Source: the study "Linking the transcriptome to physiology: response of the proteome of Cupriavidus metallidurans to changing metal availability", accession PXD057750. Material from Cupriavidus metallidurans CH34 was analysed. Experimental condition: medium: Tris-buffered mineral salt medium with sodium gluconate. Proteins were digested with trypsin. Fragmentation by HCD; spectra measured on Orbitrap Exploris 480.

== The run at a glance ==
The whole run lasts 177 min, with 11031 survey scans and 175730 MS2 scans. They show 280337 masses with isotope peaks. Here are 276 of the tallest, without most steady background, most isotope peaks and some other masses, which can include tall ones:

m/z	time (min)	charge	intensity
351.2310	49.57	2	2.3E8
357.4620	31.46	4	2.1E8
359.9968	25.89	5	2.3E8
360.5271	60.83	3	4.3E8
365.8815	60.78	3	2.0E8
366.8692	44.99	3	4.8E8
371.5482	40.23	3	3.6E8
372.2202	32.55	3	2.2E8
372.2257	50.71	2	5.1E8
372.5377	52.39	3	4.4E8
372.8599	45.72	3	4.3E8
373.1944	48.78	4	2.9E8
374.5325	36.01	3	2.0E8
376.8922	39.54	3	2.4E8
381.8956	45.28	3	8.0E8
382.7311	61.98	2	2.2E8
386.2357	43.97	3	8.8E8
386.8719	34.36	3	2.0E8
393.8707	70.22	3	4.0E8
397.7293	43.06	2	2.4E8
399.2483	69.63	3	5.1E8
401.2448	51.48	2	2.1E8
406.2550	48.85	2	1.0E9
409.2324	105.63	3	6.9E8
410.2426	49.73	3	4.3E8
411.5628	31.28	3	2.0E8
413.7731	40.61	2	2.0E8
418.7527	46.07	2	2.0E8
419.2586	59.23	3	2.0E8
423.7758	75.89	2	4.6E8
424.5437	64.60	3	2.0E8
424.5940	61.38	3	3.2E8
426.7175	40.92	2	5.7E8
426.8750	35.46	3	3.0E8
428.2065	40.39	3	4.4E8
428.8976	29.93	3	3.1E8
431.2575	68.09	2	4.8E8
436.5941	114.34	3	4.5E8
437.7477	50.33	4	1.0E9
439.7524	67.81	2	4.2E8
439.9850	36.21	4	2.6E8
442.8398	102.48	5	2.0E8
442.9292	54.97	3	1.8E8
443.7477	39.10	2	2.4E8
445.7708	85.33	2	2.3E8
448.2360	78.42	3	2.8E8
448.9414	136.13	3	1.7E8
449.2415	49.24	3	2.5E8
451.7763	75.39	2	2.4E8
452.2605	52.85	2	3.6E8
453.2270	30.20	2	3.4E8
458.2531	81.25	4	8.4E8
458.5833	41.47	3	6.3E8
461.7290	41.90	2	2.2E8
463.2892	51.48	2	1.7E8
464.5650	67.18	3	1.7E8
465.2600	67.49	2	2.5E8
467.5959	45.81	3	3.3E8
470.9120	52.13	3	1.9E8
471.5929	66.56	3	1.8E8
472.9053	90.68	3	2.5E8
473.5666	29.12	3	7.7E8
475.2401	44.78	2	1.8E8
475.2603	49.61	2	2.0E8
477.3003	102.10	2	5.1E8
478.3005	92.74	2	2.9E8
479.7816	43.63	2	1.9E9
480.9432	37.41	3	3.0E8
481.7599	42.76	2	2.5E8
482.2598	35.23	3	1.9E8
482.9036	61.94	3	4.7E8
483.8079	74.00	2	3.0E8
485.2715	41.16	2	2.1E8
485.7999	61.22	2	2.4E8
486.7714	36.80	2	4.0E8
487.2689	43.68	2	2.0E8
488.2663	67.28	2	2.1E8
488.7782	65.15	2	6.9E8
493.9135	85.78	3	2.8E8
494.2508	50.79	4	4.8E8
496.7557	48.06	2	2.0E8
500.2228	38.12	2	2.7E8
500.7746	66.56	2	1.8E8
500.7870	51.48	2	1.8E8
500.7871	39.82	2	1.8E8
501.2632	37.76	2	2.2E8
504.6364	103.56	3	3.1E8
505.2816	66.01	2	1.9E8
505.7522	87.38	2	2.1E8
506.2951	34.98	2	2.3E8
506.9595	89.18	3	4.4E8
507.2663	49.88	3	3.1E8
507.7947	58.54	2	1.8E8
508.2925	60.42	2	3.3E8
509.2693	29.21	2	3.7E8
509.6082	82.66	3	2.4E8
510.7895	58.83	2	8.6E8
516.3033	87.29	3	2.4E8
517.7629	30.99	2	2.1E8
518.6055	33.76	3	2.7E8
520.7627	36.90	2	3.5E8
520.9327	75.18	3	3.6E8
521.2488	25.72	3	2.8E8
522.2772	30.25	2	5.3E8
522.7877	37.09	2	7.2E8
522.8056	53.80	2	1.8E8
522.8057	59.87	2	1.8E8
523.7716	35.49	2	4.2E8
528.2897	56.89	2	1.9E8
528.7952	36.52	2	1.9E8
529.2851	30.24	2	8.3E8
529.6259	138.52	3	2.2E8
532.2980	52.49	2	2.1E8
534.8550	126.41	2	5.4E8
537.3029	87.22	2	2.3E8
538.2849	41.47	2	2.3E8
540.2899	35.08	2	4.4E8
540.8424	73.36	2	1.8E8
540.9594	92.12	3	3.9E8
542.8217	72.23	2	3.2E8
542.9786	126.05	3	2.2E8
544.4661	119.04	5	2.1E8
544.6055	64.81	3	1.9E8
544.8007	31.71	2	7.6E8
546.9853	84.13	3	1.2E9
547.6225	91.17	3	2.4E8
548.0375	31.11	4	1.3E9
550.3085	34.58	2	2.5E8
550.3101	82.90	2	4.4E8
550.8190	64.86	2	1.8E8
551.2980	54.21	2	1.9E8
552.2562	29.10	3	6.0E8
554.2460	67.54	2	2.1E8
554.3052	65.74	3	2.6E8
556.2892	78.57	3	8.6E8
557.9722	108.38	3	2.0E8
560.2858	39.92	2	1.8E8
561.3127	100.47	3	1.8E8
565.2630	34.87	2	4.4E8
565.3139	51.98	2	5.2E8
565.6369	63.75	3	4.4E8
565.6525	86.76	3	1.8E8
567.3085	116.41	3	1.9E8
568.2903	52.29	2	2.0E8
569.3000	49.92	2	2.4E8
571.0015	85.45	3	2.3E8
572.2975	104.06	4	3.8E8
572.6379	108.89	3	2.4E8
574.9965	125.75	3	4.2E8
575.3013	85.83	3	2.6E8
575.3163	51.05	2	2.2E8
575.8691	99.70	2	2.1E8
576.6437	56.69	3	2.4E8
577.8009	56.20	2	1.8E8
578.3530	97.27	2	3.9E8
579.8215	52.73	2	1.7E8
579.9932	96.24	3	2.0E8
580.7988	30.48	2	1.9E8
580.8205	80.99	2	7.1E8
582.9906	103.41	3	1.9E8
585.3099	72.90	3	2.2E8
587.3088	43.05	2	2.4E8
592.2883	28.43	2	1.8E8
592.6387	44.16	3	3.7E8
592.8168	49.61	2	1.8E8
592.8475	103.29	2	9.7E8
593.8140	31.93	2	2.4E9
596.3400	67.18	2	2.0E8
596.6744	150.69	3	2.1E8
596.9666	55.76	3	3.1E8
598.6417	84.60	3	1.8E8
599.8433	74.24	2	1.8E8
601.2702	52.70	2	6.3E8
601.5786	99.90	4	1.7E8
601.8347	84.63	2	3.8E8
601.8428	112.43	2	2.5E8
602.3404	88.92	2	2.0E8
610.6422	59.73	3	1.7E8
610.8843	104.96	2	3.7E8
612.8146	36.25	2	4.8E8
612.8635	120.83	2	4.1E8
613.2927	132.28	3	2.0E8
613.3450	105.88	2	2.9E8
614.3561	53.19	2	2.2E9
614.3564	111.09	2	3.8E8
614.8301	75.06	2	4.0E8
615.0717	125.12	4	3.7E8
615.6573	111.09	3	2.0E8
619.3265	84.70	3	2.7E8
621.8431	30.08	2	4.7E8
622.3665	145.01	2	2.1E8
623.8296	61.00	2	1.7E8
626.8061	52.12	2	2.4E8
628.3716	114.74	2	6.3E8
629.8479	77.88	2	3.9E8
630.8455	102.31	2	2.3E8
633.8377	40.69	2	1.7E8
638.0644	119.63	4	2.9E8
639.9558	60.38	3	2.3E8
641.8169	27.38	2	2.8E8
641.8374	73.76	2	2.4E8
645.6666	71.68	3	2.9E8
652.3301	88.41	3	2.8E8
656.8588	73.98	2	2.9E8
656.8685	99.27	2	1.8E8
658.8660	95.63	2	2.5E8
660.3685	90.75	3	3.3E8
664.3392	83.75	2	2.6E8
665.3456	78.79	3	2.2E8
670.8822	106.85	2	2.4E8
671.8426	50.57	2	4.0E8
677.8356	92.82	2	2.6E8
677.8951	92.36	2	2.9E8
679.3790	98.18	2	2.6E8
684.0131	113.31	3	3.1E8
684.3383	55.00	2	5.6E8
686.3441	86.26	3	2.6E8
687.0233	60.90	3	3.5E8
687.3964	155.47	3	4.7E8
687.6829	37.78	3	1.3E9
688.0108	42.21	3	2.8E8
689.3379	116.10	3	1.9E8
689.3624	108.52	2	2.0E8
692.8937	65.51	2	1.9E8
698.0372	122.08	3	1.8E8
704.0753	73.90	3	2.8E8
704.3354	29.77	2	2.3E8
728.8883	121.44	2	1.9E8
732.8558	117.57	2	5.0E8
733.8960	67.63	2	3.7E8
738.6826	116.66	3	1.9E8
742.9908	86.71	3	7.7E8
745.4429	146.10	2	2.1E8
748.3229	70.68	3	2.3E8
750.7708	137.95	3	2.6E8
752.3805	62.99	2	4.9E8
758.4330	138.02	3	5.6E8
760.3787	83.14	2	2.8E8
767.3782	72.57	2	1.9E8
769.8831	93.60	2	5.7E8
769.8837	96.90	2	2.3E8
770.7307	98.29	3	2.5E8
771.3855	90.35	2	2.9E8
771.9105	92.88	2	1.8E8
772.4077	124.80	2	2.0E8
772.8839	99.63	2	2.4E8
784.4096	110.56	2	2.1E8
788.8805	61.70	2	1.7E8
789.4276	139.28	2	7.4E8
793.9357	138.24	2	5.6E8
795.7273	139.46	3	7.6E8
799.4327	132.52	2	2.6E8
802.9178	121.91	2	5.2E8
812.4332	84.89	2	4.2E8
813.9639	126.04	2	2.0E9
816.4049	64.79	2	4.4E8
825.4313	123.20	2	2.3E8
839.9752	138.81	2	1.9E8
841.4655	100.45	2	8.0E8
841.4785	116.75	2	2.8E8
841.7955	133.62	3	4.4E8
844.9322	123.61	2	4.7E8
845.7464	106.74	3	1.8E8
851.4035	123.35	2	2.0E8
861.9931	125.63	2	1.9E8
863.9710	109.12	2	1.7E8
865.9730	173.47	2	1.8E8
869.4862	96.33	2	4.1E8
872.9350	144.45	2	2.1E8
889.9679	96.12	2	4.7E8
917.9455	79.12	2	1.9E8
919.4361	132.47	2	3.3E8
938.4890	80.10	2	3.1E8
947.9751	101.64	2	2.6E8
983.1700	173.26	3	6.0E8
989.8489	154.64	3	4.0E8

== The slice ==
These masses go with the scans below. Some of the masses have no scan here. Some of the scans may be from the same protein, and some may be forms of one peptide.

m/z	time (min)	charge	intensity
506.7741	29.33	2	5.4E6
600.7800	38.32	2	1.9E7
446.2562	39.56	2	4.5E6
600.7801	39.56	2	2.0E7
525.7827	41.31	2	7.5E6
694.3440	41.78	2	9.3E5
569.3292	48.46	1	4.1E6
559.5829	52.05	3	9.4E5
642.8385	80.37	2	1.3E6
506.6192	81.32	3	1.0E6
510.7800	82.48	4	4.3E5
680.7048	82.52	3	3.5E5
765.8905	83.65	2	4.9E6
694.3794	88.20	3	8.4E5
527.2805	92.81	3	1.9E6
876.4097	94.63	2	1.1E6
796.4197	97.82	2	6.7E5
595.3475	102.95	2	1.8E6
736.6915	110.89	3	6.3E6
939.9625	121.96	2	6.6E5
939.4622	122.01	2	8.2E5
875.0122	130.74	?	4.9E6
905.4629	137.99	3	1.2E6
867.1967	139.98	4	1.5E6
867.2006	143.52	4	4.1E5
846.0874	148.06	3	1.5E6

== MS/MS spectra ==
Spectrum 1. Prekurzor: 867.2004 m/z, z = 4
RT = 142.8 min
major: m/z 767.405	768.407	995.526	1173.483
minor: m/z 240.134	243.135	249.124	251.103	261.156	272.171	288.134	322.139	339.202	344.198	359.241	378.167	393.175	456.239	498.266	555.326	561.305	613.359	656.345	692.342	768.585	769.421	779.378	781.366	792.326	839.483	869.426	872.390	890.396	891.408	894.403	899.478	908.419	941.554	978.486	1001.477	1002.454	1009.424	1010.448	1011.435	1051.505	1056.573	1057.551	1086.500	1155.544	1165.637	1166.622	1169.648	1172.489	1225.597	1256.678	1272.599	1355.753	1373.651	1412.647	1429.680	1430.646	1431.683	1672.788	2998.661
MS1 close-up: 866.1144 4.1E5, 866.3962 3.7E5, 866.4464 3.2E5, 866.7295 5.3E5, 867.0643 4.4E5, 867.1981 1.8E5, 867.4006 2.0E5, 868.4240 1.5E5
Peptide: FTLSLSGTVSGDNFHLTGNAPIAGIPEISIHGSR
Certainty: 60%
Other possibilities: other (40%)
Source protein: Uncharacterized protein (Rmet_5484, Q1LBY3), if the peptide is right
Peak labels:
| m/z | ion |
|---|---|
| 249.124 | b2 |
| 344.198 | b3-H2O |
| 456.239 | y4 |
| 498.266 | y9++ |
| 656.345 | y6 |
| 769.421 | y7 |
| 978.486 | y9-NH3 |
| 995.526 | y9 |
| 1001.477 | b20-H2O++ |
| 1165.637 | y11 |
Another precursor seems to contribute: SYAAEDATVIFGTVYDDSMSDALR/3 at m/z 866.39, with b2 251.103, b3 322.139, y3 359.241, b4 393.175, y6 692.342, y8 894.403, y9 1009.424, y10 1172.489

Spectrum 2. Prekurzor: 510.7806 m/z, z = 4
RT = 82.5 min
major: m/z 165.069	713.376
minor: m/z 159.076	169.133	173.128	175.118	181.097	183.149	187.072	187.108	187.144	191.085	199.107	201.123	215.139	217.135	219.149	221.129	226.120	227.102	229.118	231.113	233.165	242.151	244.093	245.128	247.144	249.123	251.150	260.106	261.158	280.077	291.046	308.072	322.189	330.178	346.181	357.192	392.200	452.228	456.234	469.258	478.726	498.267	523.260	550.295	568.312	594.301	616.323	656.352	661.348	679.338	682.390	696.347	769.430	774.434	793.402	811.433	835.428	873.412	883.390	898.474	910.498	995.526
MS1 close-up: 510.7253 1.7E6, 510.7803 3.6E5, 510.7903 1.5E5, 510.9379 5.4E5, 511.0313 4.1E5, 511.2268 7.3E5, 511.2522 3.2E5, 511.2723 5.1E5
Peptide: HLTGNAPIAGIPEISIHGSR
Certainty: 99%
Source protein: Uncharacterized protein (Rmet_5484, Q1LBY3)
Peak labels:
| m/z | ion |
|---|---|
| 175.118 | y1 |
| 245.128 | y2-NH3 |
| 251.150 | b2 |
| 346.181 | b7++ |
| 456.234 | y4 |
| 498.267 | y9++ |
| 523.260 | b5 |
| 594.301 | b6 |
| 656.352 | y6 |
| 769.430 | y7 |
| 898.474 | y8 |
| 995.526 | y9 |

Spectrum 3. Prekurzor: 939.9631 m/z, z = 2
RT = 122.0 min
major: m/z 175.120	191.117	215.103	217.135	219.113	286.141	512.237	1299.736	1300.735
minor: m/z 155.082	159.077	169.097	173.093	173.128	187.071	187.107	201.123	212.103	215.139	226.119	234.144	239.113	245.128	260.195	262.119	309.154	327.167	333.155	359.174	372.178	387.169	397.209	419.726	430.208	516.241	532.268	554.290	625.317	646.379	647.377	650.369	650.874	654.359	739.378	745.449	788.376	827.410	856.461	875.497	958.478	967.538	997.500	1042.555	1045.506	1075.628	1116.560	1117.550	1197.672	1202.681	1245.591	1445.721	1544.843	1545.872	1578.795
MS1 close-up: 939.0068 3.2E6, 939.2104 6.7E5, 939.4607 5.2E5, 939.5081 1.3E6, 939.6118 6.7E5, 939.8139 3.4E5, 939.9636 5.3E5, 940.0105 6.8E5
Peptide: VDAFSLEASGLYLDYSK selected as M+1
Certainty: 99%
Source protein: Glucose-6-phosphate isomerase (pgi, Q1LM68)
Peak labels:
| m/z | ion |
|---|---|
| 187.107 | a2 |
| 215.103 | b2 |
| 234.144 | y2 |
| 286.141 | b3 |
| 397.209 | y3 |
| 512.237 | y4 |
| 625.317 | y5 |
| 788.376 | y6 |
| 958.478 | y8 |
| 1045.506 | y9 |
| 1116.560 | y10 |
| 1245.591 | y11 |
| 1445.721 | y13 |

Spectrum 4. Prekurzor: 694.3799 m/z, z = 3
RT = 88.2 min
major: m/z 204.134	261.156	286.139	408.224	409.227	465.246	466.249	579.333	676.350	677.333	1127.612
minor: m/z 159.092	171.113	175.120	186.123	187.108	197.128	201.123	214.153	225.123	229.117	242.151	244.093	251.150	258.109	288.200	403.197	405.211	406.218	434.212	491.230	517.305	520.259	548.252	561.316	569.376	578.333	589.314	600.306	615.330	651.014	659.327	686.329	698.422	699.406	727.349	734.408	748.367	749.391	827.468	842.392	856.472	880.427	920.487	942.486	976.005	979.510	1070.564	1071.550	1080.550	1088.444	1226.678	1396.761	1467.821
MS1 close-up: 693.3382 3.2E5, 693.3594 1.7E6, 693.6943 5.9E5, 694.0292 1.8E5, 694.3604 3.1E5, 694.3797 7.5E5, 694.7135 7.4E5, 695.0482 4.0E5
Peptide: IQESGVAGIVGKDEEPAILR
Certainty: 99%
Source protein: Two component transcriptional regulator, LuxR family (Rmet_4627, Q1LED7)
Peak labels:
| m/z | ion |
|---|---|
| 175.120 | y1 |
| 214.153 | a2 |
| 225.123 | b2-NH3 |
| 242.151 | b2 |
| 288.200 | y2 |
| 561.316 | b12-H2O++ |
| 569.376 | y5 |
| 698.422 | y6 |
| 734.408 | y14++ |
| 748.367 | b15-NH3++ |
| 827.468 | y7 |
| 920.487 | y18++ |
| 942.486 | y8 |
| 976.005 | y19-NH3++ |
| 1070.564 | y9 |
| 1127.612 | y10 |
| 1226.678 | y11 |
| 1396.761 | y13 |
| 1467.821 | y14 |

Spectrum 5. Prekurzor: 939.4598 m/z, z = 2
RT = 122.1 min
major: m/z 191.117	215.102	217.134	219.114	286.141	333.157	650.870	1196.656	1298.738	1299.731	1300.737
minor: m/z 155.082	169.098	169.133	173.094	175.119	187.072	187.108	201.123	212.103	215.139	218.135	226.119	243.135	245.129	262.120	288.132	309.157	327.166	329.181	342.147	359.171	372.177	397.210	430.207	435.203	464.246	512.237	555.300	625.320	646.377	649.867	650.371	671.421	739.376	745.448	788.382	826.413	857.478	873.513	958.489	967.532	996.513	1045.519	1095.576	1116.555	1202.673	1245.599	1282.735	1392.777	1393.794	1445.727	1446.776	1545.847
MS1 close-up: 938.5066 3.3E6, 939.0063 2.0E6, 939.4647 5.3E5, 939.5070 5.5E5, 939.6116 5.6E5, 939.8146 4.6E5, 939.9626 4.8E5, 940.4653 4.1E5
Peptide: VDAFSLEASGLYLDYSK
Certainty: 99%
Source protein: Glucose-6-phosphate isomerase (pgi, Q1LM68)
Peak labels:
| m/z | ion |
|---|---|
| 187.108 | a2 |
| 215.102 | b2 |
| 286.141 | b3 |
| 397.210 | y3 |
| 512.237 | y4 |
| 625.320 | y5 |
| 788.382 | y6 |
| 958.489 | y8 |
| 1045.519 | y9 |
| 1116.555 | y10 |
| 1245.599 | y11 |
| 1445.727 | y13 |

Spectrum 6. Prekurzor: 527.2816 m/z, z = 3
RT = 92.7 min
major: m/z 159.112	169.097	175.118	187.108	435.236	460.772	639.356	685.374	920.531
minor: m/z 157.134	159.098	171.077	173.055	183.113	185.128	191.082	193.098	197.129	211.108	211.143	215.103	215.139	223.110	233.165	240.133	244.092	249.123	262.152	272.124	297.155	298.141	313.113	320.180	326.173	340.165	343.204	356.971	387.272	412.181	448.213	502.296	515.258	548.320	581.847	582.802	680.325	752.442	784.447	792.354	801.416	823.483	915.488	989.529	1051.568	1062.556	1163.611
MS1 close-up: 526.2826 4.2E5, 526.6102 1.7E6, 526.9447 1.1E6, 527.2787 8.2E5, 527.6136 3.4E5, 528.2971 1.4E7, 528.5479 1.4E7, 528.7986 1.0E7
Peptide: VDGASVMPAIHDVLR
Certainty: 99%
Source protein: Glucose-6-phosphate isomerase (pgi, Q1LM68)
Peak labels:
| m/z | ion |
|---|---|
| 157.134 | AI-CO internal |
| 169.097 | PA internal |
| 173.055 | DG internal |
| 175.118 | y1 |
| 185.128 | AI internal |
| 187.108 | a2 |
| 215.103 | b2 |
| 244.092 | DGA internal |
| 272.124 | b3 |
| 320.180 | y5++ |
| 387.272 | y3 |
| 412.181 | b5-H2O |
| 460.772 | y8++ |
| 502.296 | y4 |
| 639.356 | y5 |
| 752.442 | y6 |
| 823.483 | y7 |
| 920.531 | y8 |
| 1051.568 | y9 |

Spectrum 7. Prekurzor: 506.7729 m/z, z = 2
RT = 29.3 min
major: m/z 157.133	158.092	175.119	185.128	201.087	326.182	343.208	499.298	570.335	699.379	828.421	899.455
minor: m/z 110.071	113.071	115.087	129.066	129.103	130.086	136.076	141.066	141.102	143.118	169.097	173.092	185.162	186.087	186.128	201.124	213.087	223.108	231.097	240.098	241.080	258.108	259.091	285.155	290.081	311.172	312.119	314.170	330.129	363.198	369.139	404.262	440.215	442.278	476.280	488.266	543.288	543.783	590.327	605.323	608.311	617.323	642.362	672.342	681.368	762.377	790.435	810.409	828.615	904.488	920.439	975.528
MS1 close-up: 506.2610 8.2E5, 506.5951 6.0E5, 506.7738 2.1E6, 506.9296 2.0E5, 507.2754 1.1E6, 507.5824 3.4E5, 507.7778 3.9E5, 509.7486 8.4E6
Peptide: LAEEAGVPAR
Certainty: 99%
Source protein: Glucose-6-phosphate isomerase (pgi, Q1LM68)
Peak labels:
| m/z | ion |
|---|---|
| 129.066 | AG internal |
| 141.102 | PA-CO internal |
| 157.133 | a2 |
| 158.092 | y1-NH3 |
| 169.097 | PA internal |
| 173.092 | AE-CO internal |
| 175.119 | y1 |
| 185.128 | b2 |
| 201.087 | AE internal |
| 231.097 | EE-CO internal |
| 240.098 | EAG-H2O internal |
| 241.080 | EE-H2O internal |
| 258.108 | EAG internal |
| 259.091 | EE internal |
| 312.119 | AEE-H2O internal |
| 314.170 | b3 |
| 326.182 | y3-NH3 |
| 330.129 | AEE internal |
| 343.208 | y3 |
| 442.278 | y4 |
| 499.298 | y5 |
| 570.335 | y6 |
| 681.368 | y7-H2O |
| 699.379 | y7 |
| 810.409 | y8-H2O |
| 828.421 | y8 |
| 899.455 | y9 |

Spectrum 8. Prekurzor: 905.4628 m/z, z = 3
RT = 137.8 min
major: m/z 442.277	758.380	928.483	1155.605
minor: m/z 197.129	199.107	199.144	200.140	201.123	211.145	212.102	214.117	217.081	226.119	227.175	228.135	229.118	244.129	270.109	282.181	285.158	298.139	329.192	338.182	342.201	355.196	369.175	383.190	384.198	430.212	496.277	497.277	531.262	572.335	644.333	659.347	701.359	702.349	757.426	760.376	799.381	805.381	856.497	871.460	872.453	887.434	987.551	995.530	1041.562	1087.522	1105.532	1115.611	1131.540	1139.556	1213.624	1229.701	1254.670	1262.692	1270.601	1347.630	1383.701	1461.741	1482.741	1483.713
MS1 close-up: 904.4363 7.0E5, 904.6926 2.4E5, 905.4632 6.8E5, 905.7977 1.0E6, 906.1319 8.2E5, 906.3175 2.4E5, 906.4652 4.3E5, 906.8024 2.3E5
Peptide: SGVWTGSTGQGITDIVNIGIGGSDLGPR
Certainty: 99%
Source protein: Glucose-6-phosphate isomerase (pgi, Q1LM68)
Peak labels:
| m/z | ion |
|---|---|
| 200.140 | NI-CO internal |
| 201.123 | DI-CO internal |
| 214.117 | VN internal |
| 217.081 | TD internal |
| 226.119 | b3-H2O |
| 228.135 | NI internal |
| 229.118 | DI internal |
| 244.129 | b3 |
| 285.158 | NIG internal |
| 329.192 | y3 |
| 383.190 | DLGP internal |
| 430.212 | b4 |
| 442.277 | y4 |
| 531.262 | b5 |
| 644.333 | y6 |
| 701.359 | y7 |
| 758.380 | y8 |
| 871.460 | y9 |
| 928.483 | y10 |
| 1041.562 | y11 |
| 1131.540 | b12 |
| 1155.605 | y12 |
| 1254.670 | y13 |
| 1347.630 | b14 |

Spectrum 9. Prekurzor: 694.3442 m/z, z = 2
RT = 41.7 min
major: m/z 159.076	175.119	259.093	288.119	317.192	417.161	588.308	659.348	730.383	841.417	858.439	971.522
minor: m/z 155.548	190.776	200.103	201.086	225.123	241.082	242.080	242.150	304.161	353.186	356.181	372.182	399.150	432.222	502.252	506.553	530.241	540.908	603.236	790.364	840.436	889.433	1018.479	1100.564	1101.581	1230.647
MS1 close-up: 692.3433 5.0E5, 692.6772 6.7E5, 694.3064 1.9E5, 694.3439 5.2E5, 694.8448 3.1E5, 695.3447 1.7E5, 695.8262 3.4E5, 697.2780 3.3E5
Peptide: SAEELQAAGVDAAR
Certainty: 99%
Source protein: Glucose-6-phosphate isomerase (pgi, Q1LM68)
Peak labels:
| m/z | ion |
|---|---|
| 159.076 | b2 |
| 175.119 | y1 |
| 200.103 | QA internal |
| 201.086 | AE internal |
| 241.082 | EE-H2O internal |
| 242.150 | LQ internal |
| 259.093 | EE internal |
| 288.119 | b3 |
| 317.192 | y3 |
| 399.150 | b4-H2O |
| 417.161 | b4 |
| 432.222 | y4 |
| 502.252 | a5 |
| 530.241 | b5 |
| 588.308 | y6 |
| 659.348 | y7 |
| 730.383 | y8 |
| 840.436 | y9-H2O |
| 841.417 | y9-NH3 |
| 858.439 | y9 |
| 971.522 | y10 |
| 1100.564 | y11 |

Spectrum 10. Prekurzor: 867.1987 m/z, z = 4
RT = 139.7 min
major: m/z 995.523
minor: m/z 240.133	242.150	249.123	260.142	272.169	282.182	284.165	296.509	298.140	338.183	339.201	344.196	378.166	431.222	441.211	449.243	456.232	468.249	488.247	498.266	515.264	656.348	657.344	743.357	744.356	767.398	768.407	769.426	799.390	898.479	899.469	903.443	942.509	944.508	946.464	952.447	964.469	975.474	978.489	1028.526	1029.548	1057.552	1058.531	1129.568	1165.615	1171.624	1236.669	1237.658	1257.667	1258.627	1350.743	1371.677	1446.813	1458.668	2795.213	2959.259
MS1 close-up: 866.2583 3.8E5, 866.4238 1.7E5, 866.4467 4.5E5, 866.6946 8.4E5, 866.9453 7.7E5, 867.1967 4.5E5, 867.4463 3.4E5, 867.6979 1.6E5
Compared with scan 2, the neutral mass is about 1425.67 Da heavier. The peaks in common include that scan's y4, y6, y7, y8, y9 and y9++.
Peptide: FTLSLSGTVSGDNFHLTGNAPIAGIPEISIHGSR
Certainty: 90%
Source protein: Uncharacterized protein (Rmet_5484, Q1LBY3)
Peak labels:
| m/z | ion |
|---|---|
| 242.150 | IAG internal |
| 249.123 | b2 |
| 282.182 | API internal |
| 338.183 | SIH internal |
| 339.201 | PIAG internal |
| 344.196 | b3-H2O |
| 431.222 | b4-H2O |
| 449.243 | b4 |
| 456.232 | y4 |
| 498.266 | y9++ |
| 656.348 | y6 |
| 769.426 | y7 |
| 898.479 | y8 |
| 978.489 | y9-NH3 |
| 995.523 | y9 |
| 1165.615 | y11 |
| 1236.669 | y12 |
| 1371.677 | y27-H2O++ |
| 1446.813 | y14 |

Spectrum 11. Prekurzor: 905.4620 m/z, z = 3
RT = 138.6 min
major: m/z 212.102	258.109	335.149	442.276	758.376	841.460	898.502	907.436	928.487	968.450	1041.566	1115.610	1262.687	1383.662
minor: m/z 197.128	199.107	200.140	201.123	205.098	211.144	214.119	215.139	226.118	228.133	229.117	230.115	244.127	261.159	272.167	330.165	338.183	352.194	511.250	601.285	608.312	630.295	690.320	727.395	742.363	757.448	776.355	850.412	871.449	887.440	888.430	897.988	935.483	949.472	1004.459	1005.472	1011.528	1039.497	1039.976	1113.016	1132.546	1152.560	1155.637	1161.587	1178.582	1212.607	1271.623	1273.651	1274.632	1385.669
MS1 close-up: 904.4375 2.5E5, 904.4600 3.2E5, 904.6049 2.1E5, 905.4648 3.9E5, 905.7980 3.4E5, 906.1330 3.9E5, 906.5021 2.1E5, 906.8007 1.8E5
Same precursor as scan 8. Recurring here: that scan's b3, y4, y8, y9, y10 and y11.
Peptide: SGVWTGSTGQGITDIVNIGIGGSDLGPR
Certainty: 90%
Source protein: Glucose-6-phosphate isomerase (pgi, Q1LM68)
Peak labels:
| m/z | ion |
|---|---|
| 226.118 | b3-H2O |
| 228.133 | GIG internal |
| 244.127 | b3 |
| 272.167 | y2 |
| 330.165 | ITD internal |
| 442.276 | y4 |
| 758.376 | y8 |
| 776.355 | b8 |
| 871.449 | y9 |
| 928.487 | y10 |
| 1011.528 | y21-H2O++ |
| 1041.566 | y11 |

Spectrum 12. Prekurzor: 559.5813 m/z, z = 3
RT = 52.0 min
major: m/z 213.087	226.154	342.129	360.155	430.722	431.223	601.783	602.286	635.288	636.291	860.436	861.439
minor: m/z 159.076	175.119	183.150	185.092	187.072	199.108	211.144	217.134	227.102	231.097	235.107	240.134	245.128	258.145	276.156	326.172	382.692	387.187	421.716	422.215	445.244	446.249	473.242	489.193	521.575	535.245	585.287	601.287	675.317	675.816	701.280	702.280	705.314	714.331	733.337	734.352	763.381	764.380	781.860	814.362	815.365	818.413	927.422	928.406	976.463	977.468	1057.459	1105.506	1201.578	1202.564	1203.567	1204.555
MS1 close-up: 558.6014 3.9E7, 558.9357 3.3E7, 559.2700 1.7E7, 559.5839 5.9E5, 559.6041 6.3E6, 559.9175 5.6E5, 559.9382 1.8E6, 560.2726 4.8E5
Peptide: DAMFAGEHINATEDR
Certainty: 90%
Source protein: Glucose-6-phosphate isomerase (pgi, Q1LM68)
Peak labels:
| m/z | ion |
|---|---|
| 159.076 | a2 |
| 175.119 | y1 |
| 187.072 | b2 |
| 705.314 | y6 |
| 818.413 | y7 |
Another precursor seems to contribute: IPDFPEDPKTEEEK/3 at m/z 558.60, with b2 211.144, y2 276.156, b3 326.172, b4 473.242, y5 635.288, y6 763.381, b7 814.362, y7 860.436

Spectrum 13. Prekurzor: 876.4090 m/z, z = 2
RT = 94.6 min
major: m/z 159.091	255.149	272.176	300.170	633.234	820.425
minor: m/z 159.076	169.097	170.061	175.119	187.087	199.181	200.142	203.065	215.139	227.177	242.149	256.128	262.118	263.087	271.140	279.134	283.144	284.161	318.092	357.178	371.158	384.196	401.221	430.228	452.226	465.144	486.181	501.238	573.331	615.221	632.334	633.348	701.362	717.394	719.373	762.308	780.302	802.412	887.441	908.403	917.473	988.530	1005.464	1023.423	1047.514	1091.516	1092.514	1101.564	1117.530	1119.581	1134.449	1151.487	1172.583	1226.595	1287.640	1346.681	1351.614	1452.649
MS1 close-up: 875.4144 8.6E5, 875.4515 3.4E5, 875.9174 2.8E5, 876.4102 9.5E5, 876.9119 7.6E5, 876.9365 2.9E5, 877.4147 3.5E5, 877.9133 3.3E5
Peptide: WLTSLQDKFPASDDE
Certainty: 99%
Source protein: Transcriptional regulator, MarR family (Rmet_5772, Q1LB45)
Peak labels:
| m/z | ion |
|---|---|
| 159.076 | AS internal |
| 159.091 | imm. W |
| 169.097 | PA internal |
| 203.065 | SD internal |
| 215.139 | LT internal |
| 242.149 | LQ internal |
| 256.128 | PAS internal |
| 263.087 | y2 |
| 272.176 | a2 |
| 300.170 | b2 |
| 318.092 | SDD internal |
| 357.178 | LQD internal |
| 371.158 | PASD internal |
| 401.221 | b3 |
| 430.228 | TSLQ internal |
| 465.144 | y4 |
| 486.181 | PASDD internal |
| 615.221 | y6-H2O |
| 633.234 | y6 |
| 780.302 | y7 |
| 908.403 | y8 |
| 1023.423 | y9 |
| 1101.564 | b9-H2O |
| 1119.581 | b9 |
| 1134.449 | y10-NH3 |
| 1151.487 | y10 |
| 1351.614 | y12 |
| 1452.649 | y13 |

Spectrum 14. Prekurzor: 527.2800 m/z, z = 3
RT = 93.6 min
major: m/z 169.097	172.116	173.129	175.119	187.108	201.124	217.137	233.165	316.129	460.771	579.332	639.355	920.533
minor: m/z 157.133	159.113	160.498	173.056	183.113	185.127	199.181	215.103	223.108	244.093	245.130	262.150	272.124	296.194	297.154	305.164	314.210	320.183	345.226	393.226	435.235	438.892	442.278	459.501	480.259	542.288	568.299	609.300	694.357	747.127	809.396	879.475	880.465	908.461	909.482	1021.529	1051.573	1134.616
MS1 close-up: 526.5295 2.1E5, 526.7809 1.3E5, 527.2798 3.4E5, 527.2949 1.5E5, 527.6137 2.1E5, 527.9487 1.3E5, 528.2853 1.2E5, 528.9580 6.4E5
The same precursor as scan 6. Shared peaks include scan 6's b2, b3, y1, y5, y5++, y8, y8++ and y9.
Peptide: VDGASVMPAIHDVLR
Certainty: 90%
Source protein: Glucose-6-phosphate isomerase (pgi, Q1LM68)
Peak labels:
| m/z | ion |
|---|---|
| 175.119 | y1 |
| 187.108 | a2 |
| 215.103 | b2 |
| 244.093 | DGA internal |
| 272.124 | b3 |
| 320.183 | y5++ |
| 460.771 | y8++ |
| 639.355 | y5 |
| 694.357 | b14-H2O++ |
| 920.533 | y8 |
| 1051.573 | y9 |
Another precursor seems to contribute: MITVLIVDDHPAVR/3 at m/z 526.96, with b2 245.130, y3 345.226, y4 442.278, y7 809.396, y8 908.461

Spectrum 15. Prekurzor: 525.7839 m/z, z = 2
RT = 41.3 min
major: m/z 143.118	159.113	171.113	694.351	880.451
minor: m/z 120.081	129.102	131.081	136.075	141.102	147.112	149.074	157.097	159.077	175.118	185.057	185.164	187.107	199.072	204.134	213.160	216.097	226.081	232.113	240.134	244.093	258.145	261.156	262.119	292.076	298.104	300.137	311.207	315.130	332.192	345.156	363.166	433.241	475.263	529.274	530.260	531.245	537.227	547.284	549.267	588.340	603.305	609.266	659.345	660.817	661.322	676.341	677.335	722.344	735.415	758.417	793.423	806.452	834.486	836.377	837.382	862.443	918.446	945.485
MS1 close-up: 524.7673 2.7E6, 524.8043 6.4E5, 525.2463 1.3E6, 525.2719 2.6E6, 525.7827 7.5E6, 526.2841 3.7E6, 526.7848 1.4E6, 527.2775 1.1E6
Peptide: AVSVFNTAGGK
Certainty: 99%
Source protein: Uncharacterized protein (Rmet_5484, Q1LBY3)
Peak labels:
| m/z | ion |
|---|---|
| 120.081 | imm. F |
| 129.102 | y1-H2O |
| 143.118 | a2 |
| 147.112 | y1 |
| 171.113 | b2 |
| 187.107 | y2-NH3 |
| 204.134 | y2 |
| 216.097 | NT internal |
| 240.134 | b3-H2O |
| 258.145 | b3 |
| 261.156 | y3 |
| 262.119 | FN internal |
| 332.192 | y4 |
| 345.156 | FNT-H2O internal |
| 363.166 | FNT internal |
| 433.241 | y5 |
| 529.274 | y6-H2O |
| 530.260 | y6-NH3 |
| 547.284 | y6 |
| 676.341 | y7-H2O |
| 694.351 | y7 |
| 793.423 | y8 |
| 862.443 | y9-H2O |
| 880.451 | y9 |

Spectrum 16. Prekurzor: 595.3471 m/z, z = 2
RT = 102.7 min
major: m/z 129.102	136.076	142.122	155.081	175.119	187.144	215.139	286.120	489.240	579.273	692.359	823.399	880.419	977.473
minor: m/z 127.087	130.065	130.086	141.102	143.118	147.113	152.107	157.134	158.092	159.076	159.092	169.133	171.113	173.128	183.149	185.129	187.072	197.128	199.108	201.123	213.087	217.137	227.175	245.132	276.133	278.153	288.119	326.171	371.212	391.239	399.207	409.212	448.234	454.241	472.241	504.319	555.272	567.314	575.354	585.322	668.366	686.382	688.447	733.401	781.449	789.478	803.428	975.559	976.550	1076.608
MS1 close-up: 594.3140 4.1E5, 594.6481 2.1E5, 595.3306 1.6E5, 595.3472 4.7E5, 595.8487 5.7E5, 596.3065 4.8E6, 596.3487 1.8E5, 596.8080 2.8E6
Peptide: ITGETLALLMK
Certainty: 99%
Source protein: Glucose-6-phosphate isomerase (pgi, Q1LM68)
Peak labels:
| m/z | ion |
|---|---|
| 129.102 | y1-H2O |
| 130.086 | y1-NH3 |
| 147.113 | y1 |
| 187.144 | a2 |
| 197.128 | b2-H2O |
| 215.139 | b2 |
| 278.153 | y2 |
| 288.119 | TGE internal |
| 391.239 | y3 |
| 504.319 | y4 |
| 575.354 | y5 |
| 668.366 | b7-H2O |
| 686.382 | b7 |
| 688.447 | y6 |
| 781.449 | b8-H2O |
| 789.478 | y7 |
| 975.559 | y9 |
| 1076.608 | y10 |
Another precursor seems to contribute: ITPGMLMAAMR/2 at m/z 596.31, with y1 175.119, y4 448.234, y5 579.273, y6 692.359, y7 823.399, y8 880.419, y9 977.473

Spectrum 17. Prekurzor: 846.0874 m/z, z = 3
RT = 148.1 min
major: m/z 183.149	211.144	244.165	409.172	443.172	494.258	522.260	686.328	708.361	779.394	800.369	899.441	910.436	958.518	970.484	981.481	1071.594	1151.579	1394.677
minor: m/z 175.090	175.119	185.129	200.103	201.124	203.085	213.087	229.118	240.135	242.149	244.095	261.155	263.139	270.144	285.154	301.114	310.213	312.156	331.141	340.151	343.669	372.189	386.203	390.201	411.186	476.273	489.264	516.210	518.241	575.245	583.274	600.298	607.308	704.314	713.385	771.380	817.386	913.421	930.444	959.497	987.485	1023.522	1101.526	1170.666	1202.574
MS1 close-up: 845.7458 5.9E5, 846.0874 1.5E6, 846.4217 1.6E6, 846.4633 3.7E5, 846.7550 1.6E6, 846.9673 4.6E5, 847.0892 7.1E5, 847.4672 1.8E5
Peptide: no peptide assigned

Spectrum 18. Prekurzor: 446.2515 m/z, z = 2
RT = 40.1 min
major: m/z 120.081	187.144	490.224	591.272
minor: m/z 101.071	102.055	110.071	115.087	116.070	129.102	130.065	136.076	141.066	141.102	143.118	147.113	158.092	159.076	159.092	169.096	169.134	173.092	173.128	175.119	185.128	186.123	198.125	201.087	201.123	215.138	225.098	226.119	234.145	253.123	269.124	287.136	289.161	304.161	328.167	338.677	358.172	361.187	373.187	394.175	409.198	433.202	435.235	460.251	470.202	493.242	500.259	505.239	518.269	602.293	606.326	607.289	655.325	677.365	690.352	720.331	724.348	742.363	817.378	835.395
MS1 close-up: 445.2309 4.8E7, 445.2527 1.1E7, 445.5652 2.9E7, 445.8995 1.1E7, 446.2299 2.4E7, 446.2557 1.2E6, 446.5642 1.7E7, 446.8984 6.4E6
Peptide: TLAIVC(+57.02)SK
Certainty: 99%
Source protein: Glucose-6-phosphate isomerase (pgi, Q1LM68)
Peak labels:
| m/z | ion |
|---|---|
| 129.102 | y1-H2O |
| 147.113 | y1 |
| 187.144 | a2 |
| 215.138 | b2 |
| 234.145 | y2 |
| 394.175 | y3 |
| 493.242 | y4 |
| 606.326 | y5 |
| 677.365 | y6 |

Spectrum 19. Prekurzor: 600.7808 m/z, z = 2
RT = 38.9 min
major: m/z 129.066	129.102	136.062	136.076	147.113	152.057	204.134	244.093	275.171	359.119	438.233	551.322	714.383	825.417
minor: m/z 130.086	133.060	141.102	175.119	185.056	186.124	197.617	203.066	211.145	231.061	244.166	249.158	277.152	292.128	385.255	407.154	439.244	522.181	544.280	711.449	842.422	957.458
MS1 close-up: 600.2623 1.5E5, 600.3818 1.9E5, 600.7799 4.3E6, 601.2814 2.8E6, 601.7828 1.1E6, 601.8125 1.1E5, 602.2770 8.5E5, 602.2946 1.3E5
Peptide: GADDQYLYAGK
Certainty: 99%
Source protein: Uncharacterized protein (Rmet_5484, Q1LBY3)
Peak labels:
| m/z | ion |
|---|---|
| 129.066 | b2 |
| 129.102 | y1-H2O |
| 130.086 | y1-NH3 |
| 136.076 | imm. Y |
| 147.113 | y1 |
| 186.124 | y2-H2O |
| 203.066 | DD-CO internal |
| 204.134 | y2 |
| 231.061 | DD internal |
| 244.093 | b3 |
| 249.158 | YL-CO internal |
| 275.171 | y3 |
| 277.152 | YL internal |
| 292.128 | QY internal |
| 359.119 | b4 |
| 407.154 | DQY internal |
| 438.233 | y4 |
| 522.181 | DDQY internal |
| 551.322 | y5 |
| 714.383 | y6 |
| 825.417 | y7-NH3 |
| 957.458 | y8 |

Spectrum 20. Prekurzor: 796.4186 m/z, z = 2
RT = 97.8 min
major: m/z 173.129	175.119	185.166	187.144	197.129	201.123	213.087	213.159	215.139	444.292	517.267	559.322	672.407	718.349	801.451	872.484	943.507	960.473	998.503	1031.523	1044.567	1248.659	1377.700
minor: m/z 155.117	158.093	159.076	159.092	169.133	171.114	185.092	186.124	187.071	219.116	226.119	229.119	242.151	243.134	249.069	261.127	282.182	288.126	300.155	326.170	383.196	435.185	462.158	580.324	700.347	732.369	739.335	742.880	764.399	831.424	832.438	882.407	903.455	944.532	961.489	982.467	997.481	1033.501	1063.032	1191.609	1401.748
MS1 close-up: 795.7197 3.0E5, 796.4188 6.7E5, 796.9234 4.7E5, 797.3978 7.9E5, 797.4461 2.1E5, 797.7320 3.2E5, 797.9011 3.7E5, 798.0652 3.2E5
Peptide: LTEGFTAAEIDVVAR
Certainty: 99%
Source protein: Transcriptional regulator, MarR family (Rmet_5772, Q1LB45)
Peak labels:
| m/z | ion |
|---|---|
| 158.093 | y1-NH3 |
| 159.076 | EG-CO internal |
| 171.114 | VA internal |
| 175.119 | y1 |
| 187.071 | EG internal |
| 187.144 | a2 |
| 197.129 | b2-H2O |
| 201.123 | ID-CO internal |
| 215.139 | b2 |
| 229.119 | ID internal |
| 243.134 | EI internal |
| 326.170 | b3-H2O |
| 383.196 | b4-H2O |
| 435.185 | TEGF internal |
| 444.292 | y4 |
| 559.322 | y5 |
| 672.407 | y6 |
| 801.451 | y7 |
| 872.484 | y8 |
| 1044.567 | y10 |
| 1248.659 | y12 |
| 1377.700 | y13 |

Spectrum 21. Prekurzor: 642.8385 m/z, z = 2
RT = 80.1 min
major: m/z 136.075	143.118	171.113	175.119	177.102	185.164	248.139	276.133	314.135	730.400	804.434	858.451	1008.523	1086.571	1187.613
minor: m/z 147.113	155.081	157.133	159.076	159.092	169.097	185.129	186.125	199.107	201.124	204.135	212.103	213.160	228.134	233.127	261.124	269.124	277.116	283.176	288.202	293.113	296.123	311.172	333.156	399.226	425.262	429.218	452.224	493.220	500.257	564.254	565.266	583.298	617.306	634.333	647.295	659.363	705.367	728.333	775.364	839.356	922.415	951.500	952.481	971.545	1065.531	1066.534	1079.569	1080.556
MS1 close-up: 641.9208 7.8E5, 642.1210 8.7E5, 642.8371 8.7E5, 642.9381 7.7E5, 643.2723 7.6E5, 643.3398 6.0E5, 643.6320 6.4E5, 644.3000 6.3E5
Peptide: PTDLQAWNALR
Certainty: 99%
Source protein: Glucose-6-phosphate isomerase (pgi, Q1LM68)
Peak labels:
| m/z | ion |
|---|---|
| 159.092 | imm. W |
| 171.113 | a2 |
| 175.119 | y1 |
| 199.107 | b2 |
| 288.202 | y2 |
| 296.123 | b3-H2O |
| 314.135 | b3 |
| 634.333 | precursor-NH3++ |
| 659.363 | y5 |
| 730.400 | y6 |
| 858.451 | y7 |
| 971.545 | y8 |
| 1086.571 | y9 |
| 1187.613 | y10 |

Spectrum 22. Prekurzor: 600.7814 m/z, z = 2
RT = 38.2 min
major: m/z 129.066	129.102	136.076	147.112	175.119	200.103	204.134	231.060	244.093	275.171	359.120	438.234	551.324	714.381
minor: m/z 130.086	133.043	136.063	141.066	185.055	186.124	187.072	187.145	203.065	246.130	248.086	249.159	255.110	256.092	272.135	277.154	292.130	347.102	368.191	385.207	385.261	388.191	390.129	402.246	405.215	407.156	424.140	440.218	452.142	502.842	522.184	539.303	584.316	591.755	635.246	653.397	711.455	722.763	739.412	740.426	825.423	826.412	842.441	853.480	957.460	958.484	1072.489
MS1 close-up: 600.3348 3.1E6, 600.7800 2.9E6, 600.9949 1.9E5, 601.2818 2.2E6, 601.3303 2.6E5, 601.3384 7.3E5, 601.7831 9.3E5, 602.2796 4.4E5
The same precursor as scan 19. Recurring here: that scan's b4, y1, y2, y3, y4, y5, y6 and y8.
Peptide: GADDQYLYAGK
Certainty: 99%
Source protein: Uncharacterized protein (Rmet_5484, Q1LBY3)
Peak labels:
| m/z | ion |
|---|---|
| 129.066 | b2 |
| 129.102 | y1-H2O |
| 130.086 | y1-NH3 |
| 136.076 | imm. Y |
| 147.112 | y1 |
| 186.124 | y2-H2O |
| 187.072 | AD internal |
| 203.065 | DD-CO internal |
| 204.134 | y2 |
| 231.060 | DD internal |
| 244.093 | b3 |
| 249.159 | YL-CO internal |
| 275.171 | y3 |
| 277.154 | YL internal |
| 292.130 | QY internal |
| 359.120 | b4 |
| 405.215 | QYL internal |
| 407.156 | DQY internal |
| 438.234 | y4 |
| 440.218 | YLY internal |
| 522.184 | DDQY internal |
| 551.324 | y5 |
| 714.381 | y6 |
| 842.441 | y7 |
| 957.460 | y8 |
| 1072.489 | y9 |

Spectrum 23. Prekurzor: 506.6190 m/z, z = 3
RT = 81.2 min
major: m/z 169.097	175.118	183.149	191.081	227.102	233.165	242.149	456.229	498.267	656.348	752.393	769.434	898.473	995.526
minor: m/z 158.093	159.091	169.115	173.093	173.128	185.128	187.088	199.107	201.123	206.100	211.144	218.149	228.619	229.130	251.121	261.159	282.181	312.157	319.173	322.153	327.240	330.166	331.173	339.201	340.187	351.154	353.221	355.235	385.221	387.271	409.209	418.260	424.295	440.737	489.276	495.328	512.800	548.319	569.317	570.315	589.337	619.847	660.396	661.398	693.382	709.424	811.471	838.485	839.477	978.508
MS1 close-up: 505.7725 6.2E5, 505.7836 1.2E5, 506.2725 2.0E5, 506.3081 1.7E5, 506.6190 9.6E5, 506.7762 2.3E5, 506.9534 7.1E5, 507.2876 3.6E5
Compared with scan 2, this peptide measures about 522.26 Da lighter. Recurring here: scan 2's y1, y4, y6, y7, y8, y9 and y9++.
Peptide: APIAGIPEISIHGSR
Certainty: 99%
Source protein: Uncharacterized protein (Rmet_5484, Q1LBY3)
Peak labels:
| m/z | ion |
|---|---|
| 158.093 | y1-NH3 |
| 169.097 | b2 |
| 173.128 | IS-CO internal |
| 175.118 | y1 |
| 183.149 | PI-CO internal |
| 185.128 | IA internal |
| 199.107 | PE-CO internal |
| 201.123 | IS internal |
| 211.144 | PI internal |
| 227.102 | PE internal |
| 228.619 | y4++ |
| 242.149 | IAG internal |
| 282.181 | b3 |
| 312.157 | EIS-H2O internal |
| 319.173 | y3 |
| 330.166 | EIS internal |
| 339.201 | PIAG internal |
| 340.187 | IPE internal |
| 353.221 | b4 |
| 355.235 | IAGI internal |
| 385.221 | y7++ |
| 440.737 | y8-H2O++ |
| 456.229 | y4 |
| 498.267 | y9++ |
| 569.317 | y5 |
| 619.847 | b13-H2O++ |
| 656.348 | y6 |
| 769.434 | y7 |
| 898.473 | y8 |
| 978.508 | y9-NH3 |
| 995.526 | y9 |

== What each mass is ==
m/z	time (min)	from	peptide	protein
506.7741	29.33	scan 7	LAEEAGVPAR	pgi
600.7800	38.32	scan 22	GADDQYLYAGK	Uncharacterized protein (Q1LBY3)
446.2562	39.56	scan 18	TLAIVC(+57.02)SK	pgi
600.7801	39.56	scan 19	GADDQYLYAGK	Uncharacterized protein (Q1LBY3)
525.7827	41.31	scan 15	AVSVFNTAGGK	Uncharacterized protein (Q1LBY3)
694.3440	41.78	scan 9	SAEELQAAGVDAAR	pgi
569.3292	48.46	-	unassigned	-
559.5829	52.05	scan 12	DAMFAGEHINATEDR	pgi
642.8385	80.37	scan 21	PTDLQAWNALR	pgi
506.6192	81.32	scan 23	APIAGIPEISIHGSR	Uncharacterized protein (Q1LBY3)
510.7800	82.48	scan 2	HLTGNAPIAGIPEISIHGSR	Uncharacterized protein (Q1LBY3)
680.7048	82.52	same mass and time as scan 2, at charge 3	HLTGNAPIAGIPEISIHGSR	Uncharacterized protein (Q1LBY3)
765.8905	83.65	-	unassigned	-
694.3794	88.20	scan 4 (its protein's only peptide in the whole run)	IQESGVAGIVGKDEEPAILR	Two component transcriptional regulator, LuxR family (Q1LED7) (rests on one peptide)
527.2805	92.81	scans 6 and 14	VDGASVMPAIHDVLR	pgi
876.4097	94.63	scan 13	WLTSLQDKFPASDDE	Transcriptional regulator, MarR family (Q1LB45)
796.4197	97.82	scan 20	LTEGFTAAEIDVVAR	Transcriptional regulator, MarR family (Q1LB45)
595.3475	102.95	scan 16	ITGETLALLMK	pgi
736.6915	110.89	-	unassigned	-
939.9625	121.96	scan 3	VDAFSLEASGLYLDYSK selected as M+1	pgi
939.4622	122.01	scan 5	VDAFSLEASGLYLDYSK	pgi
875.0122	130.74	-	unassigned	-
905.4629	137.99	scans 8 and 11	SGVWTGSTGQGITDIVNIGIGGSDLGPR	pgi
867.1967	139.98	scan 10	FTLSLSGTVSGDNFHLTGNAPIAGIPEISIHGSR	Uncharacterized protein (Q1LBY3)
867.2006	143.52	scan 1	FTLSLSGTVSGDNFHLTGNAPIAGIPEISIHGSR (uncertain)	Uncharacterized protein (Q1LBY3), if the peptide is right
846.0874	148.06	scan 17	unassigned	-

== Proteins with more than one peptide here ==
- Scans 2, 10, 15, 19, 22 and 23: 5 peptides of Uncharacterized protein (Rmet_5484, Q1LBY3). These scans cover residues 54-64 and 85-129 of its 135 residues. Scan 1 may belong here too.
- Scans 3, 5, 6, 7, 8, 9, 11, 12, 14, 16, 18 and 21: 9 peptides of Glucose-6-phosphate isomerase (pgi, Q1LM68). These scans cover residues 2-12, 36-52, 55-75, 77-91, 108-122, 133-160, 200-207 and 435-448 of its 541 residues.
- Scans 13 and 20: 2 peptides of Transcriptional regulator, MarR family (Rmet_5772, Q1LB45). These scans cover residues 113-142 of its 142 residues.